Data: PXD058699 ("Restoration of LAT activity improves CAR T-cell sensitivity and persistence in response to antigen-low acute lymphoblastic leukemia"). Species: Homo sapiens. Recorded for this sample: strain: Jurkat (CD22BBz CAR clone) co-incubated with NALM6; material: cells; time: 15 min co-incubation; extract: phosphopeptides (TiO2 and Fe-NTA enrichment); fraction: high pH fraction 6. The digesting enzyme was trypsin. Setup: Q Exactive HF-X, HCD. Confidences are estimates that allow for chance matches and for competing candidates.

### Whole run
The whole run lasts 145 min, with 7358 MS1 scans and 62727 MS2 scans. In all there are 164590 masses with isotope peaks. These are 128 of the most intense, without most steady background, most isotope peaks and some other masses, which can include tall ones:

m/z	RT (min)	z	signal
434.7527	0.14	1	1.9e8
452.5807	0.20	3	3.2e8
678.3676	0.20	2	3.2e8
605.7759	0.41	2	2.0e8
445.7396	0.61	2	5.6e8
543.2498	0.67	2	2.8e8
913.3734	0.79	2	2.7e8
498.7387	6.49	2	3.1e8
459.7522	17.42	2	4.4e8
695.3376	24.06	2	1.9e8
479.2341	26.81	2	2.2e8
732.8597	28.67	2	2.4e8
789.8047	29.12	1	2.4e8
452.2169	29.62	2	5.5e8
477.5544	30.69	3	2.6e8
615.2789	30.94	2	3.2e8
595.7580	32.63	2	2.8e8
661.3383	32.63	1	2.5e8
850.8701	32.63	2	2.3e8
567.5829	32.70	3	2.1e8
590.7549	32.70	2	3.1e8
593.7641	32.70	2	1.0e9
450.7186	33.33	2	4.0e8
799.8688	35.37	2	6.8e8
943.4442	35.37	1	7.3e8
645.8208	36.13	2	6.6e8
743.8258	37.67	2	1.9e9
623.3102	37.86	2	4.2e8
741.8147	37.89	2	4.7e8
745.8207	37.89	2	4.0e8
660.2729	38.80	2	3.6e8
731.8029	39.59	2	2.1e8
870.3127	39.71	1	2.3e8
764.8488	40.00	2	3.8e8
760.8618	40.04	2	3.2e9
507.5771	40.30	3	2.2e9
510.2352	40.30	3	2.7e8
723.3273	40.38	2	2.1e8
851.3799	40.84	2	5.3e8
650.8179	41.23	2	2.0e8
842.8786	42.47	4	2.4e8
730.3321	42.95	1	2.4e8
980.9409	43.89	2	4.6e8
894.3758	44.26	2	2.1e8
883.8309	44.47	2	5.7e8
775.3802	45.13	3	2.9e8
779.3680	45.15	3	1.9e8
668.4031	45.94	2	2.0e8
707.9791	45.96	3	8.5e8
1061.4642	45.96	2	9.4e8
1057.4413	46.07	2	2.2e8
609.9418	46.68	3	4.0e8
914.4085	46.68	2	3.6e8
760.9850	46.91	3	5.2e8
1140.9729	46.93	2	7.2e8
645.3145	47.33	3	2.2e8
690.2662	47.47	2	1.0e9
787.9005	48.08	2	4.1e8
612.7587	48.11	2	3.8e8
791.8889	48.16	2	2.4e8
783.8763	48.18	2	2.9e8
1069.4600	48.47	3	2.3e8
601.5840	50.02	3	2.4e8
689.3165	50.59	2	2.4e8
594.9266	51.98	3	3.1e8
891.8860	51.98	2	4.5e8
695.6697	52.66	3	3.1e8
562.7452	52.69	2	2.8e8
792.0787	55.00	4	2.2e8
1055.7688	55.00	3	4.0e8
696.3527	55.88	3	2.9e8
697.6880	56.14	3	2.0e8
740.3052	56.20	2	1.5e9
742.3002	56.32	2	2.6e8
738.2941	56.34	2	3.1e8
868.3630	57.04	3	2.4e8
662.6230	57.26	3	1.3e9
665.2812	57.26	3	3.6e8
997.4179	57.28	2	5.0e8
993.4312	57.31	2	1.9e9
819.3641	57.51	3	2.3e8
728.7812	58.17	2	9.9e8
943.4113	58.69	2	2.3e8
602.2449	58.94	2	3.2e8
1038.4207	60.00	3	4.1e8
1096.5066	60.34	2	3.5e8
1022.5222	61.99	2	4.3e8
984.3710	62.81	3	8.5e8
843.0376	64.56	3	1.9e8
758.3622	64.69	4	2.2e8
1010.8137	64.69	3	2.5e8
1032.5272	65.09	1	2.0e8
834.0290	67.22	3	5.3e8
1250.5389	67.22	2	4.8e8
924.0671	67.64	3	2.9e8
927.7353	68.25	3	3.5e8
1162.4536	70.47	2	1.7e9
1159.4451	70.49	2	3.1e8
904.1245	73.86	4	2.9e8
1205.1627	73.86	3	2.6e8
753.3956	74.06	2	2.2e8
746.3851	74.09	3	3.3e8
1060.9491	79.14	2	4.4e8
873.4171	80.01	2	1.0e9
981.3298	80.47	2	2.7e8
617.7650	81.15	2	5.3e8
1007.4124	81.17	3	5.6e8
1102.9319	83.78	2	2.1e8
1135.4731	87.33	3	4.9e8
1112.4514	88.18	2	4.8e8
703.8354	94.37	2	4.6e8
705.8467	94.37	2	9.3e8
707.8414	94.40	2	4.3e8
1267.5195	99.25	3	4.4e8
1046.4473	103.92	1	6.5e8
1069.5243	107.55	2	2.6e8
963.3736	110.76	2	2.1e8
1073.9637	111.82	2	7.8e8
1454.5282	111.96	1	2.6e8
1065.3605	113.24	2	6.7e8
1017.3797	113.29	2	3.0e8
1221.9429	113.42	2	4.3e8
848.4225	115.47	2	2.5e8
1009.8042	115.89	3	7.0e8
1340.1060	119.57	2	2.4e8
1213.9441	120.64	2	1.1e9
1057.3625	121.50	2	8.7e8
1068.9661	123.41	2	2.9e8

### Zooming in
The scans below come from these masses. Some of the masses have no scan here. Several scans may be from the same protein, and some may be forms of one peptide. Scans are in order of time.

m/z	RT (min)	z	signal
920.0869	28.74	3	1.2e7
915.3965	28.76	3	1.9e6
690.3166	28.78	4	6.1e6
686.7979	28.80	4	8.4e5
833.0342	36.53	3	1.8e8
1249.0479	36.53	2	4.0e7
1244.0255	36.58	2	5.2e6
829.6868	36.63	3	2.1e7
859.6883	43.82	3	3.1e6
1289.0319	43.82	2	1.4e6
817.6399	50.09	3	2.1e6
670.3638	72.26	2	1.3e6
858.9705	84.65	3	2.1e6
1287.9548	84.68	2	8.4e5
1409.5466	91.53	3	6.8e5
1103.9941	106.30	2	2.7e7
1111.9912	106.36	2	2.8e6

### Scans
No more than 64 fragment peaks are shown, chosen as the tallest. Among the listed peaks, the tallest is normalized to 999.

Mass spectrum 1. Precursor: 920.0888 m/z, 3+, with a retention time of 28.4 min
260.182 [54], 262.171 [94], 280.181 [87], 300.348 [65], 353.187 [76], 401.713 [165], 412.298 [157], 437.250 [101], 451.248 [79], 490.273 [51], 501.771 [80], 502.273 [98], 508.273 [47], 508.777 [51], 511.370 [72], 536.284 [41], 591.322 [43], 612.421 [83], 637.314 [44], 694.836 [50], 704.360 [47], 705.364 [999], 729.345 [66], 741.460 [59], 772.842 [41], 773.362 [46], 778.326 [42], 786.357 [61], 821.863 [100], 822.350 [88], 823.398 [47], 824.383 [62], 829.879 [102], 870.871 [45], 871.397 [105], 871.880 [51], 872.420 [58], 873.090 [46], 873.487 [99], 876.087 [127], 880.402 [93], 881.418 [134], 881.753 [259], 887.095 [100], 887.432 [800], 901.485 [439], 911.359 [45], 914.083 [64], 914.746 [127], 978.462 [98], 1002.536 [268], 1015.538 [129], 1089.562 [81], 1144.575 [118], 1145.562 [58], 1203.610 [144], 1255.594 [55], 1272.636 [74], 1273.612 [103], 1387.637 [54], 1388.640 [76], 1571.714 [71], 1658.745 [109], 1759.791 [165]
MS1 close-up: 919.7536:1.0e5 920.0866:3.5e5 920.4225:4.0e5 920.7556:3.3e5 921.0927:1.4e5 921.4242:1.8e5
Best hit: R(+6)PTETNPVTSNS(ph)DEEC(cam)NETVK(+4)EK(+4)
Estimated confidence: almost certain
Source protein: Transcriptional regulator ATRX (ATRX, P46100)
Matched peaks:
mz,ion
705.364,b6
887.432,parent-H3PO4+++
901.485,b8
1002.536,b9
401.713,b7++
1759.791,y15-H3PO4
412.298,y3
1203.610,b11
1015.538,y8
1144.575,y9
1658.745,y14-H3PO4
1273.612,y10
829.879,y14-H3PO4++
873.487,a8
978.462,y17-H3PO4++
502.273,b9++ isotope
262.171,y2-H2O
880.402,y15-H3PO4++
280.181,y2
612.421,y5
1089.562,b10
501.771,b9++
451.248,b8++
1388.640,y11
353.187,b6++
1272.636,b12-H3PO4
511.370,y4
1571.714,y13-H3PO4
729.345,y12-H3PO4++
914.083,parent-H2O+++
786.357,y13-H3PO4++
741.460,y6
260.182,b2
508.777,y8++ isotope
490.273,b4
694.836,y11++
508.273,y8++
637.314,y10++
591.322,b5
778.326,y12++
536.284,b10-H2O++

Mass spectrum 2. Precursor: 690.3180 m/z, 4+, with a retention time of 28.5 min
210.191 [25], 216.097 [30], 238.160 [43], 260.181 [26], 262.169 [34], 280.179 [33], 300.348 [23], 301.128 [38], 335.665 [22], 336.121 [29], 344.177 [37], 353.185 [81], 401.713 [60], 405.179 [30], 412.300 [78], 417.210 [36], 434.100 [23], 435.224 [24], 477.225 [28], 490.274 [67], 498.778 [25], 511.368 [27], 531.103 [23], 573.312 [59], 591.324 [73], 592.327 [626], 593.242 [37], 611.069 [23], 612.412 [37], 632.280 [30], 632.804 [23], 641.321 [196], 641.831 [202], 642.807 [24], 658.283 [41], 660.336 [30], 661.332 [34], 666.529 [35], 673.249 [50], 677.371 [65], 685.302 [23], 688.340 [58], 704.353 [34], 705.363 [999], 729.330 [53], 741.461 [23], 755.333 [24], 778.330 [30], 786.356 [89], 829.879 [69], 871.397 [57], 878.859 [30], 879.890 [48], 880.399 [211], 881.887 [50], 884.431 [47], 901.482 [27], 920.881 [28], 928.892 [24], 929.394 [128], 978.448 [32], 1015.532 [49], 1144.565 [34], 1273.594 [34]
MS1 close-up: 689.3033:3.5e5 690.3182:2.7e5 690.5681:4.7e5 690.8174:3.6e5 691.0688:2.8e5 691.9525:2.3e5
The same neutral mass as scan 1, in a different charge state and at about the same time. Shared peaks include scan 1's y3, y4, y5, y6, y8, y9, y10 and y12++.
Best hit: R(+6)PTETNPVTSNS(ph)DEEC(cam)NETVK(+4)EK(+4)
Estimated confidence: highly likely
Source protein: Transcriptional regulator ATRX (ATRX, P46100)
Matched peaks:
mz,ion
705.363,b6
880.399,y15-H3PO4++
929.394,y15++
786.356,y13-H3PO4++
353.185,b6++
412.300,y3
591.324,b5
829.879,y14-H3PO4++
490.274,b4
677.371,a6
401.713,b7++
573.312,b5-H2O
688.340,b6-NH3
729.330,y12-H3PO4++
1015.532,y8
612.412,y5
344.177,b6-H2O++
262.169,y2-H2O
1273.594,y10
1144.565,y9
280.179,y2
978.448,y17-H3PO4++
778.330,y12++
216.097,internal TN
878.859,y14++
920.881,y15-NH3++
511.368,y4
901.482,b8
260.181,b2
741.461,y6
685.302,y17+++

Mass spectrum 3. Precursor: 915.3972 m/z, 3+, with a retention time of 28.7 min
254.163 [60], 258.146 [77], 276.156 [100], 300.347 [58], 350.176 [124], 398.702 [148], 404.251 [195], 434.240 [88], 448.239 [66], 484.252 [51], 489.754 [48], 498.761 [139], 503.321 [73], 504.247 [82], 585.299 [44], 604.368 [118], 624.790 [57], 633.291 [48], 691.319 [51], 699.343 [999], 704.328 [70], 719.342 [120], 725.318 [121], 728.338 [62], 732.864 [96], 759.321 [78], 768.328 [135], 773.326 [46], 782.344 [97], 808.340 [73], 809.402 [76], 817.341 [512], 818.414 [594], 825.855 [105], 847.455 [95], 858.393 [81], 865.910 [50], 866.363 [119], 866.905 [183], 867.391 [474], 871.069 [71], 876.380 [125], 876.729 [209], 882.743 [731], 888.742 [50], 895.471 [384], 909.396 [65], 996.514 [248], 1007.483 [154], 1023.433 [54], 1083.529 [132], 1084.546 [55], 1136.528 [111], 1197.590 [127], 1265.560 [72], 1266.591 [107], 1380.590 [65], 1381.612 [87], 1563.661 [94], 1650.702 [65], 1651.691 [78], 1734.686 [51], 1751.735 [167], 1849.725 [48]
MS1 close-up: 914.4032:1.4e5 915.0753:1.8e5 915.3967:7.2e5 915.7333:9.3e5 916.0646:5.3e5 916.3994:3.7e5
Best hit: RPTETNPVTSNS(ph)DEEC(cam)NETVKEK
Estimated confidence: almost certain
Source protein: Transcriptional regulator ATRX (ATRX, P46100)
Matched peaks:
mz,ion
699.343,b6
882.743,parent-H3PO4+++
895.471,b8
996.514,b9
404.251,y3
1751.735,y15-H3PO4
1007.483,y8
398.702,b7++
498.761,b9++
1197.590,b11
876.380,y15-H3PO4++
350.176,b6++
725.318,y12-H3PO4++
604.368,y5
1136.528,y9
825.855,y14-H3PO4++
276.156,y2
782.344,y13-H3PO4++
847.455,y7
1563.661,y13-H3PO4
504.247,y8++
258.146,y2-H2O
503.321,y4
1265.560,y10
448.239,b8++
1380.590,y11
909.396,parent-H2O+++
1650.702,y14-H3PO4
254.163,b2
1023.433,y17++
484.252,b4
691.319,b13-H3PO4++
633.291,y10++
489.754,b9-H2O++
1849.725,y15
585.299,b5

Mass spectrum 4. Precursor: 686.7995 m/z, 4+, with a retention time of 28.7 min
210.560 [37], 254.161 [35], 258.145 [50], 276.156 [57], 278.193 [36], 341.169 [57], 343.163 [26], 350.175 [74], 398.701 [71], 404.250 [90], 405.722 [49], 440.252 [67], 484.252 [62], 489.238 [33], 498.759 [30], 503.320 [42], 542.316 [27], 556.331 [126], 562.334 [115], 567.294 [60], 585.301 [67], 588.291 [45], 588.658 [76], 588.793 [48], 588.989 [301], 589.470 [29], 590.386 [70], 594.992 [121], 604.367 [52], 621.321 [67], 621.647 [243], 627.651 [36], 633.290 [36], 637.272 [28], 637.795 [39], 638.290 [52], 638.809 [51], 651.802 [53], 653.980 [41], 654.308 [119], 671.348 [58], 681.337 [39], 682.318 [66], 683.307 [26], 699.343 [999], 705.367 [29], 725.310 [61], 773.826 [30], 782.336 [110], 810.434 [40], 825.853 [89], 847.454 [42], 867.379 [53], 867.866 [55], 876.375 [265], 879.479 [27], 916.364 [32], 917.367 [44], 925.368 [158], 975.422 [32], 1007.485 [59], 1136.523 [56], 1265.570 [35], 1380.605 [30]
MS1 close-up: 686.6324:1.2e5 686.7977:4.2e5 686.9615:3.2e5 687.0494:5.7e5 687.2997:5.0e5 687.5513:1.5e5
Same neutral mass as scan 3, in a different charge state and at about the same time. The peaks in common include that scan's y4, y5, y7, y8, y9, y10, y10++ and y11.
Best hit: RPTETNPVTSNS(ph)DEEC(cam)NETVKEK
Estimated confidence: highly likely
Close rivals: RPTETNPVTS(ph)NSDEEC(cam)NETVKEK (less likely)
Source protein: Transcriptional regulator ATRX (ATRX, P46100)
Matched peaks for the first candidate:
mz,ion
699.343,b6
876.375,y15-H3PO4++
925.368,y15++
782.336,y13-H3PO4++
404.250,y3
825.853,y14-H3PO4++
350.175,b6++
398.701,b7++
585.301,b5
682.318,b6-NH3
484.252,b4
725.310,y12-H3PO4++
567.294,b5-H2O
1007.485,y8
671.348,a6
341.169,b6-H2O++
276.156,y2
1136.523,y9
604.367,y5
258.145,y2-H2O
503.320,y4
847.454,y7
681.337,b6-H2O
633.290,y10++
1265.570,y10
254.161,b2
916.364,y15-H2O++
498.759,b9++
1380.605,y11

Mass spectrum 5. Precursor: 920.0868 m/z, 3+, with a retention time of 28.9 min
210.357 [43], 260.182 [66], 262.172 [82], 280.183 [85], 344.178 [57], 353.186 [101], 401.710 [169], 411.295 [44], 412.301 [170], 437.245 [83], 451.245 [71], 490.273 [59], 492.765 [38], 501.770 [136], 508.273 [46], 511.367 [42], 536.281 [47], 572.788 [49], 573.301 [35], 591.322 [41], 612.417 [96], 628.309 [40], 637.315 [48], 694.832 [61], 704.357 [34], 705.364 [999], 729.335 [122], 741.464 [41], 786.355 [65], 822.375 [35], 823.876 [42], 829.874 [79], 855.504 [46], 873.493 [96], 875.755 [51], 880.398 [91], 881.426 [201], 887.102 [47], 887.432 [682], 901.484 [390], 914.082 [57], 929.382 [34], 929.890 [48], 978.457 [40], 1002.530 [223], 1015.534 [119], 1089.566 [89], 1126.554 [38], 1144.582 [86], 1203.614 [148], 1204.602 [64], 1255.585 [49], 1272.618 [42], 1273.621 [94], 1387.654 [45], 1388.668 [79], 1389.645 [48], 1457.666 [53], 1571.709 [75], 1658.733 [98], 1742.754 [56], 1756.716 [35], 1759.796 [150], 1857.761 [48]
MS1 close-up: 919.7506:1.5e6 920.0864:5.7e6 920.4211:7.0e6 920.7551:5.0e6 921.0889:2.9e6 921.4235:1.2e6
Same neutral mass as scan 2, in a different charge state and at about the same time. Shared peaks include that scan's y3, y4, y5, y6, y8, y9, y10 and y15++.
Best hit: R(+6)PTETNPVTSNS(ph)DEEC(cam)NETVK(+4)EK(+4)
Estimated confidence: almost certain
Source protein: Transcriptional regulator ATRX (ATRX, P46100)
Matched peaks:
mz,ion
705.364,b6
887.432,parent-H3PO4+++
901.484,b8
1002.530,b9
412.301,y3
401.710,b7++
1759.796,y15-H3PO4
1203.614,b11
501.770,b9++
729.335,y12-H3PO4++
1015.534,y8
353.186,b6++
1658.733,y14-H3PO4
612.417,y5
873.493,a8
1273.621,y10
880.398,y15-H3PO4++
1089.566,b10
1144.582,y9
280.183,y2
262.172,y2-H2O
1388.668,y11
829.874,y14-H3PO4++
1571.709,y13-H3PO4
451.245,b8++
260.182,b2
786.355,y13-H3PO4++
694.832,y11++
490.273,b4
914.082,parent-H2O+++
344.178,b6-H2O++
1457.666,y12-H3PO4
572.788,y9++
1857.761,y15
929.890,y15++ isotope
637.315,y10++
536.281,b10-H2O++
855.504,y7
508.273,y8++
1387.654,b13-H3PO4
511.367,y4
1272.618,b12-H3PO4
741.464,y6
591.322,b5
978.457,y17-H3PO4++
628.309,y10-H2O++
492.765,b9-H2O++
1126.554,y9-H2O
573.301,b5-H2O
1756.716,y14
929.382,y15++

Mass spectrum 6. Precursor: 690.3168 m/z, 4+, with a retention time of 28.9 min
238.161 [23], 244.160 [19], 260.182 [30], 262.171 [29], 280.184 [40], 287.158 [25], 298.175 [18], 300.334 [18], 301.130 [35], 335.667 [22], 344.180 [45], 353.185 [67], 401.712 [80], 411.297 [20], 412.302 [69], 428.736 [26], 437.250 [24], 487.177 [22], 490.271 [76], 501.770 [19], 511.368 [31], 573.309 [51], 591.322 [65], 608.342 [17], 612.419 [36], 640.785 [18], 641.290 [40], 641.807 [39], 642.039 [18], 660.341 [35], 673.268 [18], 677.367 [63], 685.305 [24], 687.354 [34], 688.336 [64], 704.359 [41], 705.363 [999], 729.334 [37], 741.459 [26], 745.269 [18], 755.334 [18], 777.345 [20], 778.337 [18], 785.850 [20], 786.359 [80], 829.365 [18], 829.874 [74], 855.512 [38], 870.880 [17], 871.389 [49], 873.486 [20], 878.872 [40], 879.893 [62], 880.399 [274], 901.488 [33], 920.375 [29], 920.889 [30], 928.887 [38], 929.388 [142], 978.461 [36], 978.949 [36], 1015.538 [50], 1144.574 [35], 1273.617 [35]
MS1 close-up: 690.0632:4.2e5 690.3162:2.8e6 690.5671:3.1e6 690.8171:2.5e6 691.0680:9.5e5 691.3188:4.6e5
Same neutral mass as scan 5, at another charge and at about the same time. Recurring here: that scan's y4, y5, y6, y7, y8, y9, y10 and y15++.
Best hit: R(+6)PTETNPVTSNS(ph)DEEC(cam)NETVK(+4)EK(+4)
Estimated confidence: highly likely
Source protein: Transcriptional regulator ATRX (ATRX, P46100)
Matched peaks:
mz,ion
705.363,b6
880.399,y15-H3PO4++
929.388,y15++
786.359,y13-H3PO4++
401.712,b7++
490.271,b4
829.874,y14-H3PO4++
412.302,y3
353.185,b6++
591.322,b5
688.336,b6-NH3
677.367,a6
573.309,b5-H2O
1015.538,y8
344.180,b6-H2O++
878.872,y14++
280.184,y2
855.512,y7
729.334,y12-H3PO4++
978.461,y17-H3PO4++
612.419,y5
1273.617,y10
1144.574,y9
687.354,b6-H2O
901.488,b8
511.368,y4
260.182,b2
262.171,y2-H2O
920.375,y15-H2O++
741.459,y6
287.158,b5-H2O++
685.305,y17+++
873.486,a8
501.770,b9++
778.337,y12++
298.175,internal PVT

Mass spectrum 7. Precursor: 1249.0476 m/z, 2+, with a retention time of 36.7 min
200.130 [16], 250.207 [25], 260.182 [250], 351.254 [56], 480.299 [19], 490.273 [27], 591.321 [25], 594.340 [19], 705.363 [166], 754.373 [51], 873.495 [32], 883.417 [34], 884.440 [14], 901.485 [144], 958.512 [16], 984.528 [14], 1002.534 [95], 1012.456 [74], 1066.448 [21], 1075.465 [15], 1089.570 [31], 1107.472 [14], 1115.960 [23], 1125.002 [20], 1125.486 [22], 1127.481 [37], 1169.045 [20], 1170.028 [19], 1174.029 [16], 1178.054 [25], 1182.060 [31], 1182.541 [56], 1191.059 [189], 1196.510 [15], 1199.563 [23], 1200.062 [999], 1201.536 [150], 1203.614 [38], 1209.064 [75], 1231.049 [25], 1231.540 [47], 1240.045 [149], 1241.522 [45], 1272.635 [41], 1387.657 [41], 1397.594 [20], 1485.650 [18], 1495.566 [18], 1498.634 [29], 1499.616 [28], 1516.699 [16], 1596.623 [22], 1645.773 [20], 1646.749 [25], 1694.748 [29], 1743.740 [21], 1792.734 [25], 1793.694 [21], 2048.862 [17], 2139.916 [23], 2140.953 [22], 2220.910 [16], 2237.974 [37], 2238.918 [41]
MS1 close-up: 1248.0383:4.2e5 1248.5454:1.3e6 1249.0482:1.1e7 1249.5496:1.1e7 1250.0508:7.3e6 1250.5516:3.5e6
Relative to scan 6, this peptide measures about 261.16 Da lighter. Recurring here: scan 6's b2, b4, b5, b6 and b8. Shifted by that mass: scan 6's y4 to 250.207 (y2 here), y5 to 351.254 (y3 here), y6 to 480.299 (y4 here), y8 to 754.373 (y6 here), y9 to 883.417 (y7 here).
Best hit: R(+6)PTETNPVTSNS(ph)DEEC(cam)NETVK(+4)
Estimated confidence: almost certain
Source protein: Transcriptional regulator ATRX (ATRX, P46100)
Matched peaks:
mz,ion
1200.062,parent-H3PO4++
260.182,b2
705.363,b6
1240.045,parent-H2O++
901.485,b8
1002.534,b9
1012.456,y8
351.254,y3
754.373,y6
1272.635,b12-H3PO4
1387.657,b13-H3PO4
1203.614,b11
1127.481,y9
883.417,y7
873.495,a8
1089.570,b10
1694.748,y15-H3PO4
1498.634,y13-H3PO4
490.273,b4
250.207,y2
1792.734,y15
591.321,b5
2139.916,y19-H3PO4
1596.623,y13
1743.740,b15
1397.594,y12-H3PO4
1125.002,b20-H3PO4++
480.299,y4
594.340,y5
1495.566,y12
1485.650,b13
2048.862,b18-H3PO4
2220.910,y19-NH3
1516.699,b14-H3PO4
1075.465,b19-H3PO4++
1196.510,y10-H3PO4
984.528,b9-H2O

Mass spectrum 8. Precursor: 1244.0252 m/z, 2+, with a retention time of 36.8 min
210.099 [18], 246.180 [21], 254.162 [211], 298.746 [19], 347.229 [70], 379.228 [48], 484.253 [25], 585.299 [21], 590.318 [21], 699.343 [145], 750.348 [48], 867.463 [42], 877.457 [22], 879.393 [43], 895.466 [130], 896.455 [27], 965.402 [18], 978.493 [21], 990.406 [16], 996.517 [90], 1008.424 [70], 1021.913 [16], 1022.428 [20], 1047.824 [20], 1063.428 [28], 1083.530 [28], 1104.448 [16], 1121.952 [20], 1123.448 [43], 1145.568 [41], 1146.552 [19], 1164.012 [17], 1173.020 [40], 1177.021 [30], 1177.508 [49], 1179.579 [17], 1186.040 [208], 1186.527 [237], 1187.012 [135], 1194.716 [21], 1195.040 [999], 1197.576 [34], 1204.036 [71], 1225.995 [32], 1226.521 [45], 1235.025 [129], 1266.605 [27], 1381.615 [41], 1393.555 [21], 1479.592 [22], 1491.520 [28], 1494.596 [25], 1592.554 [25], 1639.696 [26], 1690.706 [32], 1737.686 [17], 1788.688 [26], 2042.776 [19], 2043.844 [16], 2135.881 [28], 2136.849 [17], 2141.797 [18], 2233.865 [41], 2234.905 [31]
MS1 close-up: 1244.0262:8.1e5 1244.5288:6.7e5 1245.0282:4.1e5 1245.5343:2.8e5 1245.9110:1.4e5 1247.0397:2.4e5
Relative to scan 4, the neutral mass is about 257.13 Da lighter. Shared peaks include that scan's b2, b4, b5 and b6. Shifted by that mass: that scan's y4 to 246.180 (y2 here), y5 to 347.229 (y3 here), y7 to 590.318 (y5 here), y8 to 750.348 (y6 here), y9 to 879.393 (y7 here).
Best hit: RPTETNPVTSNS(ph)DEEC(cam)NETVK
Estimated confidence: highly likely
Source protein: Transcriptional regulator ATRX (ATRX, P46100)
Matched peaks:
mz,ion
1195.040,parent-H3PO4++
254.162,b2
699.343,b6
895.466,b8
1235.025,parent-H2O++
996.517,b9
347.229,y3
1008.424,y8
750.348,y6
1123.448,y9
879.393,y7
867.463,a8
2233.865,y19
1381.615,b13-H3PO4
1197.576,b11
1690.706,y15-H3PO4
1083.530,b10
2135.881,y19-H3PO4
1491.520,y12
1266.605,b12-H3PO4
1639.696,b15-H3PO4
1788.688,y15
1494.596,y13-H3PO4
1592.554,y13
484.253,b4
877.457,b8-H2O
1479.592,b13
246.180,y2
590.318,y5
585.299,b5
978.493,b9-H2O
1393.555,y12-H3PO4
1737.686,b15
1179.579,b11-H2O
990.406,y8-H2O
1021.913,b18-H3PO4++

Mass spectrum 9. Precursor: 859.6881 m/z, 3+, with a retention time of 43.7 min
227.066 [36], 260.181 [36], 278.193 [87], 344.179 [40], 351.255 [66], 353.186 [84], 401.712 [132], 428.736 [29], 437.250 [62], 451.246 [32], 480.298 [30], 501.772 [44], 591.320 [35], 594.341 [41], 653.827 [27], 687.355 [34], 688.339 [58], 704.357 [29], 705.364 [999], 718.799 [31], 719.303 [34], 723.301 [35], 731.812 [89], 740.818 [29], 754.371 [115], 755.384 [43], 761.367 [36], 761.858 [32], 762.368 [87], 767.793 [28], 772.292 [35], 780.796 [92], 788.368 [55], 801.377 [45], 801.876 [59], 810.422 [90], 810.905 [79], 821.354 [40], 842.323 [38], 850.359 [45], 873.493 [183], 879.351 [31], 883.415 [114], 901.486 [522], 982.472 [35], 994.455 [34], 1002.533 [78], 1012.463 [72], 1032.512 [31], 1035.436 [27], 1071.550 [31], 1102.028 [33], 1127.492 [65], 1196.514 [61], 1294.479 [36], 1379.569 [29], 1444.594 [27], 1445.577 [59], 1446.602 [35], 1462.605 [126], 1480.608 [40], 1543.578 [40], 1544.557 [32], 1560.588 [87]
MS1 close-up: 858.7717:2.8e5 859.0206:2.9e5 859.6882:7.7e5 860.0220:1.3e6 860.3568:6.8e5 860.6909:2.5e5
Compared with scan 7, this peptide measures about 79.96 Da heavier. The peaks in common include scan 7's b9, y3, y4, y5, y6, y7, y8 and y9.
Best hit: R(+6)PTETNPVTS(ph)NS(ph)DEEC(cam)NETVK(+4)
Estimated confidence: almost certain
Source protein: Transcriptional regulator ATRX (ATRX, P46100)
Matched peaks:
mz,ion
705.364,b6
901.486,b8
873.493,a8
401.712,b7++
754.371,y6
883.415,y7
353.186,b6++
1002.533,b9
1012.463,y8
351.255,y3
1127.492,y9
1196.514,y10-H3PO4
688.339,b6-NH3
501.772,b9++
594.341,y5
344.179,b6-H2O++
260.181,b2
1294.479,y10
591.320,b5
687.355,b6-H2O
994.455,y8-H2O
451.246,b8++
1071.550,b10-H3PO4
480.298,y4

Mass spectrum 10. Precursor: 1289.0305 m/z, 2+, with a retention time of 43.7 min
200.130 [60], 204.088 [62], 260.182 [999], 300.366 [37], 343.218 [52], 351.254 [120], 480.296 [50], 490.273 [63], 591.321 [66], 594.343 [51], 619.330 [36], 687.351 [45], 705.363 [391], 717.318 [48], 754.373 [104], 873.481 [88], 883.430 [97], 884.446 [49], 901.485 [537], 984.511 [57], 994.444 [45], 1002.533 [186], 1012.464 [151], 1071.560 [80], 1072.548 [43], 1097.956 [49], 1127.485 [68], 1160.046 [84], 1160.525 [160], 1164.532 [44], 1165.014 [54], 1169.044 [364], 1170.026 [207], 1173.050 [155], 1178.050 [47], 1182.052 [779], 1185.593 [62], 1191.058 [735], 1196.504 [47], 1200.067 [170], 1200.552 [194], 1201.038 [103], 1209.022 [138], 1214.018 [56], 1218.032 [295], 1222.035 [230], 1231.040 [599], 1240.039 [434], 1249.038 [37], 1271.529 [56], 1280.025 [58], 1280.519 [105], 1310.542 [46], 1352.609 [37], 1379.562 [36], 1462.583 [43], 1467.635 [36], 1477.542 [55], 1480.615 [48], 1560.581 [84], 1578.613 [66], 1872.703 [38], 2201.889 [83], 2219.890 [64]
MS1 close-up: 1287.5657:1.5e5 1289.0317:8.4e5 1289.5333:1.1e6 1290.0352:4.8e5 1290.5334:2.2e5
Same neutral mass as scan 9, in a different charge state and at about the same time. The peaks in common include that scan's b8, b9, y3, y4, y5, y6, y8 and y9.
Best hit: R(+6)PTETNPVTS(ph)NS(ph)DEEC(cam)NETVK(+4)
Estimated confidence: almost certain
Source protein: Transcriptional regulator ATRX (ATRX, P46100)
Matched peaks:
mz,ion
260.182,b2
901.485,b8
1240.039,parent-H3PO4++
705.363,b6
1002.533,b9
1012.464,y8
351.254,y3
1280.519,parent-NH3++
754.373,y6
1071.560,b10-H3PO4
1127.485,y9
591.321,b5
2219.890,y19-H3PO4
490.273,b4
1185.593,b11-H3PO4
1280.025,parent-H2O++
1477.542,y12-H3PO4
343.218,b3-H2O
594.343,y5
480.296,y4
1196.504,y10-H3PO4
1310.542,y11-H3PO4
687.351,b6-H2O
994.444,y8-H2O
1872.703,y15
1352.609,b12-H3PO4
1467.635,b13-H3PO4

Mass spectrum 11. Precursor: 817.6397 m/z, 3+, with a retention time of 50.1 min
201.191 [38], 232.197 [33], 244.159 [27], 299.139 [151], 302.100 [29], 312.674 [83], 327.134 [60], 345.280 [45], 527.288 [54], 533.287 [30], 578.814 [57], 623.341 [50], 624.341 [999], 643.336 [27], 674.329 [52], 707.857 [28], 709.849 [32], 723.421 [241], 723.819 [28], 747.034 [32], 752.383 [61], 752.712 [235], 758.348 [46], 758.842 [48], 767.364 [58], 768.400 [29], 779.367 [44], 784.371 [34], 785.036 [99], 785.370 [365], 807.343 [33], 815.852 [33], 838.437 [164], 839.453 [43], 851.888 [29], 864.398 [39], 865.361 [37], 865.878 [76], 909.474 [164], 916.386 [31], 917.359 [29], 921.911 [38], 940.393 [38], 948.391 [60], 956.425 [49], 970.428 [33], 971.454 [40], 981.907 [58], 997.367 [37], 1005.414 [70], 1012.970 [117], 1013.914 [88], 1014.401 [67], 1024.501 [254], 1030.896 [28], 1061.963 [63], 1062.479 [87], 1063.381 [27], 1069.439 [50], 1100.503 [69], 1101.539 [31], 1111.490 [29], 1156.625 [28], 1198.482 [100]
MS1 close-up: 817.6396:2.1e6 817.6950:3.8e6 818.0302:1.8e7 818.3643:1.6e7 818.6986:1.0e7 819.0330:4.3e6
Best hit: YYMS(ph)DDISR(+6)DSDGM(ox)DEQC(cam)R(+6)
Estimated confidence: less likely
Close rivals: YYMSDDISR(+6)DS(ph)DGM(ox)DEQC(cam)R(+6) (less likely); YYMSDDIS(ph)R(+6)DSDGM(ox)DEQC(cam)R(+6) (less likely)
Source protein: Transcriptional regulator ATRX (ATRX, P46100), if the peptide is right
Matched peaks for the first candidate:
mz,ion
299.139,a2
1013.914,y17-H3PO4++
948.391,y16-H3PO4++
327.134,b2
997.367,y16++
917.359,y7

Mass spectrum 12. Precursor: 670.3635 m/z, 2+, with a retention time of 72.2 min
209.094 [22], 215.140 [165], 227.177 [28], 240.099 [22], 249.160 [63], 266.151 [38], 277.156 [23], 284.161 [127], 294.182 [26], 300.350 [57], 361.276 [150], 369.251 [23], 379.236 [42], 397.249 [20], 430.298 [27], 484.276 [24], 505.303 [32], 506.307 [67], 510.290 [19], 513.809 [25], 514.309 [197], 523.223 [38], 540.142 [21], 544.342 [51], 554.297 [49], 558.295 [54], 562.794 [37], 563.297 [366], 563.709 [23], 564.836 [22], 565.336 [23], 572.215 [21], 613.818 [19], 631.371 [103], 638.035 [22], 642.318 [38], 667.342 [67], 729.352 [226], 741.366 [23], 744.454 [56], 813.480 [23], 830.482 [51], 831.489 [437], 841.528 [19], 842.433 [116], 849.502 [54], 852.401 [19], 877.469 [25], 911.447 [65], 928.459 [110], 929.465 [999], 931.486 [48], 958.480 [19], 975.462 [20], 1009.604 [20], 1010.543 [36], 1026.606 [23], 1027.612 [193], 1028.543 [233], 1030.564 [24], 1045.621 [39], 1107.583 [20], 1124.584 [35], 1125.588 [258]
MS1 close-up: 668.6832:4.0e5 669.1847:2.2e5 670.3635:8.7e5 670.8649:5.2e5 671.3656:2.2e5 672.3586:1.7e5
Best hit: LTPVSLSNS(ph)PIK(+4)
Estimated confidence: almost certain
Source protein: Transcriptional regulator ATRX (ATRX, P46100)
Matched peaks:
mz,ion
929.465,y8
831.489,y8-H3PO4
563.297,y10++
1125.588,y10
1028.543,y9
729.352,y6
514.309,y10-H3PO4++
1027.612,y10-H3PO4
215.140,b2
361.276,y3
284.161,internal PVS
842.433,y7
631.371,y6-H3PO4
744.454,y7-H3PO4
544.342,y5-H3PO4
554.297,y10-H2O++
266.151,internal PVS-H2O
642.318,y5
430.298,y4-H3PO4
294.182,b3-H2O
484.276,internal PVSLS
565.336,y11-H3PO4++ isotope
564.836,y11-H3PO4++
1107.583,y10-H2O
613.818,y11++

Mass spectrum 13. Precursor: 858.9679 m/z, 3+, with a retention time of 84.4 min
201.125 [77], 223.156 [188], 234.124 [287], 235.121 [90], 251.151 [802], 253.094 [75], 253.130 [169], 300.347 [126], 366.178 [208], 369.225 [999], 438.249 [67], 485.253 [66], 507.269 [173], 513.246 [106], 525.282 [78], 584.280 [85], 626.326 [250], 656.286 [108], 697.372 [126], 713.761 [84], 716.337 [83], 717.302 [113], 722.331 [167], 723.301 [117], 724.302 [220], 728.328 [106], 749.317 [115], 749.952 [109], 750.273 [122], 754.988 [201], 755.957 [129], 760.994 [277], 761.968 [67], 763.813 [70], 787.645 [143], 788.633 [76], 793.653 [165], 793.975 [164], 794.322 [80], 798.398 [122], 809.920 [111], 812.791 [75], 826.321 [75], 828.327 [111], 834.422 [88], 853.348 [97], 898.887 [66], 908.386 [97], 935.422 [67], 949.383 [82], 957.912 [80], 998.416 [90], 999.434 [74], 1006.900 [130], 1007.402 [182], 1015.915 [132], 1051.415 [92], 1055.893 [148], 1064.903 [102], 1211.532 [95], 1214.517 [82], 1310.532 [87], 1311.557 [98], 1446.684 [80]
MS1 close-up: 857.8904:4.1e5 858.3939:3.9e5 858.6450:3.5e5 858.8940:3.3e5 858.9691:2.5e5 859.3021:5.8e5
Best hit: LHDFLAHS(ph)S(ph)EES(ph)EETSS(ph)PPR
Estimated confidence: highly likely
Source protein: Transcriptional regulator ATRX (ATRX, P46100)
Matched peaks:
mz,ion
369.225,y3
251.151,b2
626.326,b5
724.302,y6
366.178,b3
223.156,a2
697.372,b6
513.246,b4
853.348,y7
1051.415,y9-H3PO4
834.422,b7
713.761,b11++
525.282,y5-H3PO4
826.321,parent-H3PO4+++
812.791,b13-H3PO4++
438.249,y4-H3PO4
485.253,a4

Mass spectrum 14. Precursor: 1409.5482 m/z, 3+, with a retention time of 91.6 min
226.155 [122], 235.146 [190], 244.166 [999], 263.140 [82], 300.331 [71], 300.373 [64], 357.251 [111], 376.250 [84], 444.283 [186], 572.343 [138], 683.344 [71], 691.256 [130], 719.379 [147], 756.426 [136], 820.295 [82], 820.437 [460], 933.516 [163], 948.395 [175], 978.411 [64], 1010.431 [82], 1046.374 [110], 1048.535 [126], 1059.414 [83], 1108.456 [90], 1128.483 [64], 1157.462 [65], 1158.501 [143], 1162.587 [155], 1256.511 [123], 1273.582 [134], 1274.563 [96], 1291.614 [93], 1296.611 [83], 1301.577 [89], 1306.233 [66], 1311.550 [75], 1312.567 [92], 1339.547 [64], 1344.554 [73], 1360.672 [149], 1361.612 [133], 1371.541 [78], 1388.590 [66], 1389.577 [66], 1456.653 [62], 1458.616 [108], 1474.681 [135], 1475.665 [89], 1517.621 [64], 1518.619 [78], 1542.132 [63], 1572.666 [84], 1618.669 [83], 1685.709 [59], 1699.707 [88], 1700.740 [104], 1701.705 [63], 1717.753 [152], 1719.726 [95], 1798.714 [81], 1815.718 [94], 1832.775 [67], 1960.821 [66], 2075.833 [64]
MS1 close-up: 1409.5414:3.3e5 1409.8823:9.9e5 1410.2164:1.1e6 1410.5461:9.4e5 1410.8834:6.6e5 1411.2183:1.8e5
Best hit: YVES(ph)DDEKPLDDETVNEDAS(ph)NENS(ph)ENDITM(ox)QSLPK
Estimated confidence: highly likely
Source protein: Transcriptional regulator ATRX (ATRX, P46100)
Matched peaks:
mz,ion
244.166,y2
235.146,a2
444.283,y4
948.395,b8-H3PO4
933.516,y8
1162.587,y10
1717.753,b15-H3PO4
719.379,y6
572.343,y5
756.426,y7-CH4SO
1474.681,y13-H3PO4
691.256,b6-H3PO4
1048.535,y9
1256.511,b10
226.155,y2-H2O
357.251,y3
1046.374,b8
1458.616,y12
1815.718,b15
1291.614,y11
1572.666,y13
1618.669,b14-H3PO4
820.295,b7-H3PO4
263.140,b2
1798.714,b15-NH3
1371.541,b11
1518.619,b13-H3PO4 isotope
1388.590,b12-H3PO4
1960.821,b17-H3PO4
1157.462,b20-H3PO4++
978.411,y17-H3PO4++
1517.621,b13-H3PO4
1701.705,y14
1542.132,y27-H3PO4++

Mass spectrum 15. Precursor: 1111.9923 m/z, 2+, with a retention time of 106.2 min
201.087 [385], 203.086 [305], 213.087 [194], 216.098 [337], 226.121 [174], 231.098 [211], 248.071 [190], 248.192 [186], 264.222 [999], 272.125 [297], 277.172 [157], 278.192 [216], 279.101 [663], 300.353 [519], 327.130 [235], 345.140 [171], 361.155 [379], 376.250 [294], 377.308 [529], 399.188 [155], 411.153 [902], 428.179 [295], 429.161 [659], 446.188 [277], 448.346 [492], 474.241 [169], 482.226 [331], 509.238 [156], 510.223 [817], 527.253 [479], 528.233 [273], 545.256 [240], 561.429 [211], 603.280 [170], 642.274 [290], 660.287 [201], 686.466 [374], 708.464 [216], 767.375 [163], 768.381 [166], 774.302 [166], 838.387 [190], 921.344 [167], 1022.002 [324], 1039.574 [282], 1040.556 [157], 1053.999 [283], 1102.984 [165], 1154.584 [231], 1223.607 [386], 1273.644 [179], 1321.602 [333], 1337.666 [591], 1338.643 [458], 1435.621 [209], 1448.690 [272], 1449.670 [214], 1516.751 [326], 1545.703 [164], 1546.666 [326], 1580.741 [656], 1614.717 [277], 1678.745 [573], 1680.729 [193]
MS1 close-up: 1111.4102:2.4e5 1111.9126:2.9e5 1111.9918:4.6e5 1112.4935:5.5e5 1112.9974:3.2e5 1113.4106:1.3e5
Best hit: QSETVDQNS(ph)DSDEM(ox)LAILK(+4)
Estimated confidence: highly likely
Close rivals: QSETVDQNSDS(ph)DEM(ox)LAILK(+4) (less likely)
Source protein: Transcriptional regulator ATRX (ATRX, P46100)
Matched peaks for the first candidate:
mz,ion
264.222,y2
429.161,b4-NH3
1580.741,y14-H3PO4
1337.666,y12-H3PO4
1678.745,y14
377.308,y3
448.346,y4
527.253,b5-H2O
1223.607,y11-H3PO4
216.098,b2
1321.602,y11
1546.666,y13-NH3
428.179,b4-H2O
642.274,b6-H2O
1039.574,y9
446.188,b4
1614.717,y14-CH4SO
528.233,b5-NH3
545.256,b5
327.130,b3-H2O
1154.584,y10
708.464,y6
561.429,y5
231.098,internal ET
1435.621,y12
660.287,b6
213.087,internal ET-H2O
345.140,b3
1102.984,parent-H2O++
1545.703,y13-H2O

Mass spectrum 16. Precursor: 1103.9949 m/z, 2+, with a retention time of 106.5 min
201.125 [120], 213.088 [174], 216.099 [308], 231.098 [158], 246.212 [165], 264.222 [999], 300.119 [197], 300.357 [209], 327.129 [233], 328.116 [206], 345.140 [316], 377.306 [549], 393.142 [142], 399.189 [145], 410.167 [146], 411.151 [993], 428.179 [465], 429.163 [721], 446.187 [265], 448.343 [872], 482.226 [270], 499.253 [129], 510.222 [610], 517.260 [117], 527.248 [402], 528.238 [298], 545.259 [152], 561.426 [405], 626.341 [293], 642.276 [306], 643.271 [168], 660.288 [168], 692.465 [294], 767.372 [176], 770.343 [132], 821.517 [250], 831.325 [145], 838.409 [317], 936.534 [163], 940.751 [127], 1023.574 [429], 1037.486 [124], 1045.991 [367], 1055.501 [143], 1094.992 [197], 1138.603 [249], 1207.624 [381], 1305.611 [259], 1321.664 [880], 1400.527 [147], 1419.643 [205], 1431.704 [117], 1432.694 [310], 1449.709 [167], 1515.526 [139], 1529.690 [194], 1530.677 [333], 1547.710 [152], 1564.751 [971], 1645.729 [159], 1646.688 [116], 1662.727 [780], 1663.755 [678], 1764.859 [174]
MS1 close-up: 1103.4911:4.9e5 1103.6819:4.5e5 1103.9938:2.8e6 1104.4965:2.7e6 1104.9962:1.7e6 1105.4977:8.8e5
Against scan 15, this peptide measures about 15.99 Da lighter. The peaks in common include that scan's b3, b4, b5, b6, y2, y3, y4 and y5. Moved by the same mass: scan 15's y6 to 692.465, y9 to 1023.574, y10 to 1138.603, y11 to 1305.611, y12 to 1419.643.
Best hit: QSETVDQNS(ph)DSDEMLAILK(+4)
Estimated confidence: almost certain
Source protein: Transcriptional regulator ATRX (ATRX, P46100)
Matched peaks:
mz,ion
264.222,y2
1564.751,y14-H3PO4
1321.664,y12-H3PO4
448.343,y4
1662.727,y14
429.163,b4-NH3
377.306,y3
428.179,b4-H2O
1023.574,y9
561.426,y5
527.248,b5-H2O
1207.624,y11-H3PO4
1530.677,y13-NH3
345.140,b3
216.099,b2
642.276,b6-H2O
528.238,b5-NH3
692.465,y6
446.187,b4
1305.611,y11
821.517,y7
1138.603,y10
327.129,b3-H2O
328.116,b3-NH3
1419.643,y12
1094.992,parent-H2O++
1529.690,y13-H2O
213.088,internal ET-H2O
1764.859,y16-H3PO4
660.288,b6
1449.709,y13-H3PO4
246.212,y2-H2O
936.534,y8
1645.729,y14-NH3
231.098,internal ET
545.259,b5
1547.710,y13
1515.526,b13
770.343,b7-H2O
201.125,internal TV
517.260,a5

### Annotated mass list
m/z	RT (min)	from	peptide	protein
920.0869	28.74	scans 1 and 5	R(+6)PTETNPVTSNS(ph)DEEC(cam)NETVK(+4)EK(+4)	ATRX
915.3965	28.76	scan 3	RPTETNPVTSNS(ph)DEEC(cam)NETVKEK	ATRX
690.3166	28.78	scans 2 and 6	R(+6)PTETNPVTSNS(ph)DEEC(cam)NETVK(+4)EK(+4)	ATRX
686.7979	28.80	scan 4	RPTETNPVTSNS(ph)DEEC(cam)NETVKEK (site uncertain)	ATRX
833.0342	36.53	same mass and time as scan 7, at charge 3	R(+6)PTETNPVTSNS(ph)DEEC(cam)NETVK(+4)	ATRX
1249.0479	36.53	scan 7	R(+6)PTETNPVTSNS(ph)DEEC(cam)NETVK(+4)	ATRX
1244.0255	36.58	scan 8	RPTETNPVTSNS(ph)DEEC(cam)NETVK	ATRX
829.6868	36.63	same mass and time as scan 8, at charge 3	RPTETNPVTSNS(ph)DEEC(cam)NETVK	ATRX
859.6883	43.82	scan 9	R(+6)PTETNPVTS(ph)NS(ph)DEEC(cam)NETVK(+4)	ATRX
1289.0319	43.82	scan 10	R(+6)PTETNPVTS(ph)NS(ph)DEEC(cam)NETVK(+4)	ATRX
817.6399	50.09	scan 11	YYMS(ph)DDISR(+6)DSDGM(ox)DEQC(cam)R(+6) (only a guess)	ATRX, if the peptide is right
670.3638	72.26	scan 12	LTPVSLSNS(ph)PIK(+4)	ATRX
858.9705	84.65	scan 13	LHDFLAHS(ph)S(ph)EES(ph)EETSS(ph)PPR	ATRX
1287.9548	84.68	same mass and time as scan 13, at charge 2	LHDFLAHS(ph)S(ph)EES(ph)EETSS(ph)PPR	ATRX
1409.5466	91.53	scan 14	YVES(ph)DDEKPLDDETVNEDAS(ph)NENS(ph)ENDITM(ox)QSLPK	ATRX
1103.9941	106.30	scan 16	QSETVDQNS(ph)DSDEMLAILK(+4)	ATRX
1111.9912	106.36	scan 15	QSETVDQNS(ph)DSDEM(ox)LAILK(+4) (site uncertain)	ATRX

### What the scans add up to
- Scans 1, 2, 3, 4, 5, 6, 7, 8, 9, 10, 12, 13, 14, 15 and 16: 6 peptides of Transcriptional regulator ATRX (ATRX, P46100). These scans cover residues 18-37, 89-123, 590-601, 666-688 and 721-739 of its 2492 residues. Scan 11 may belong here too.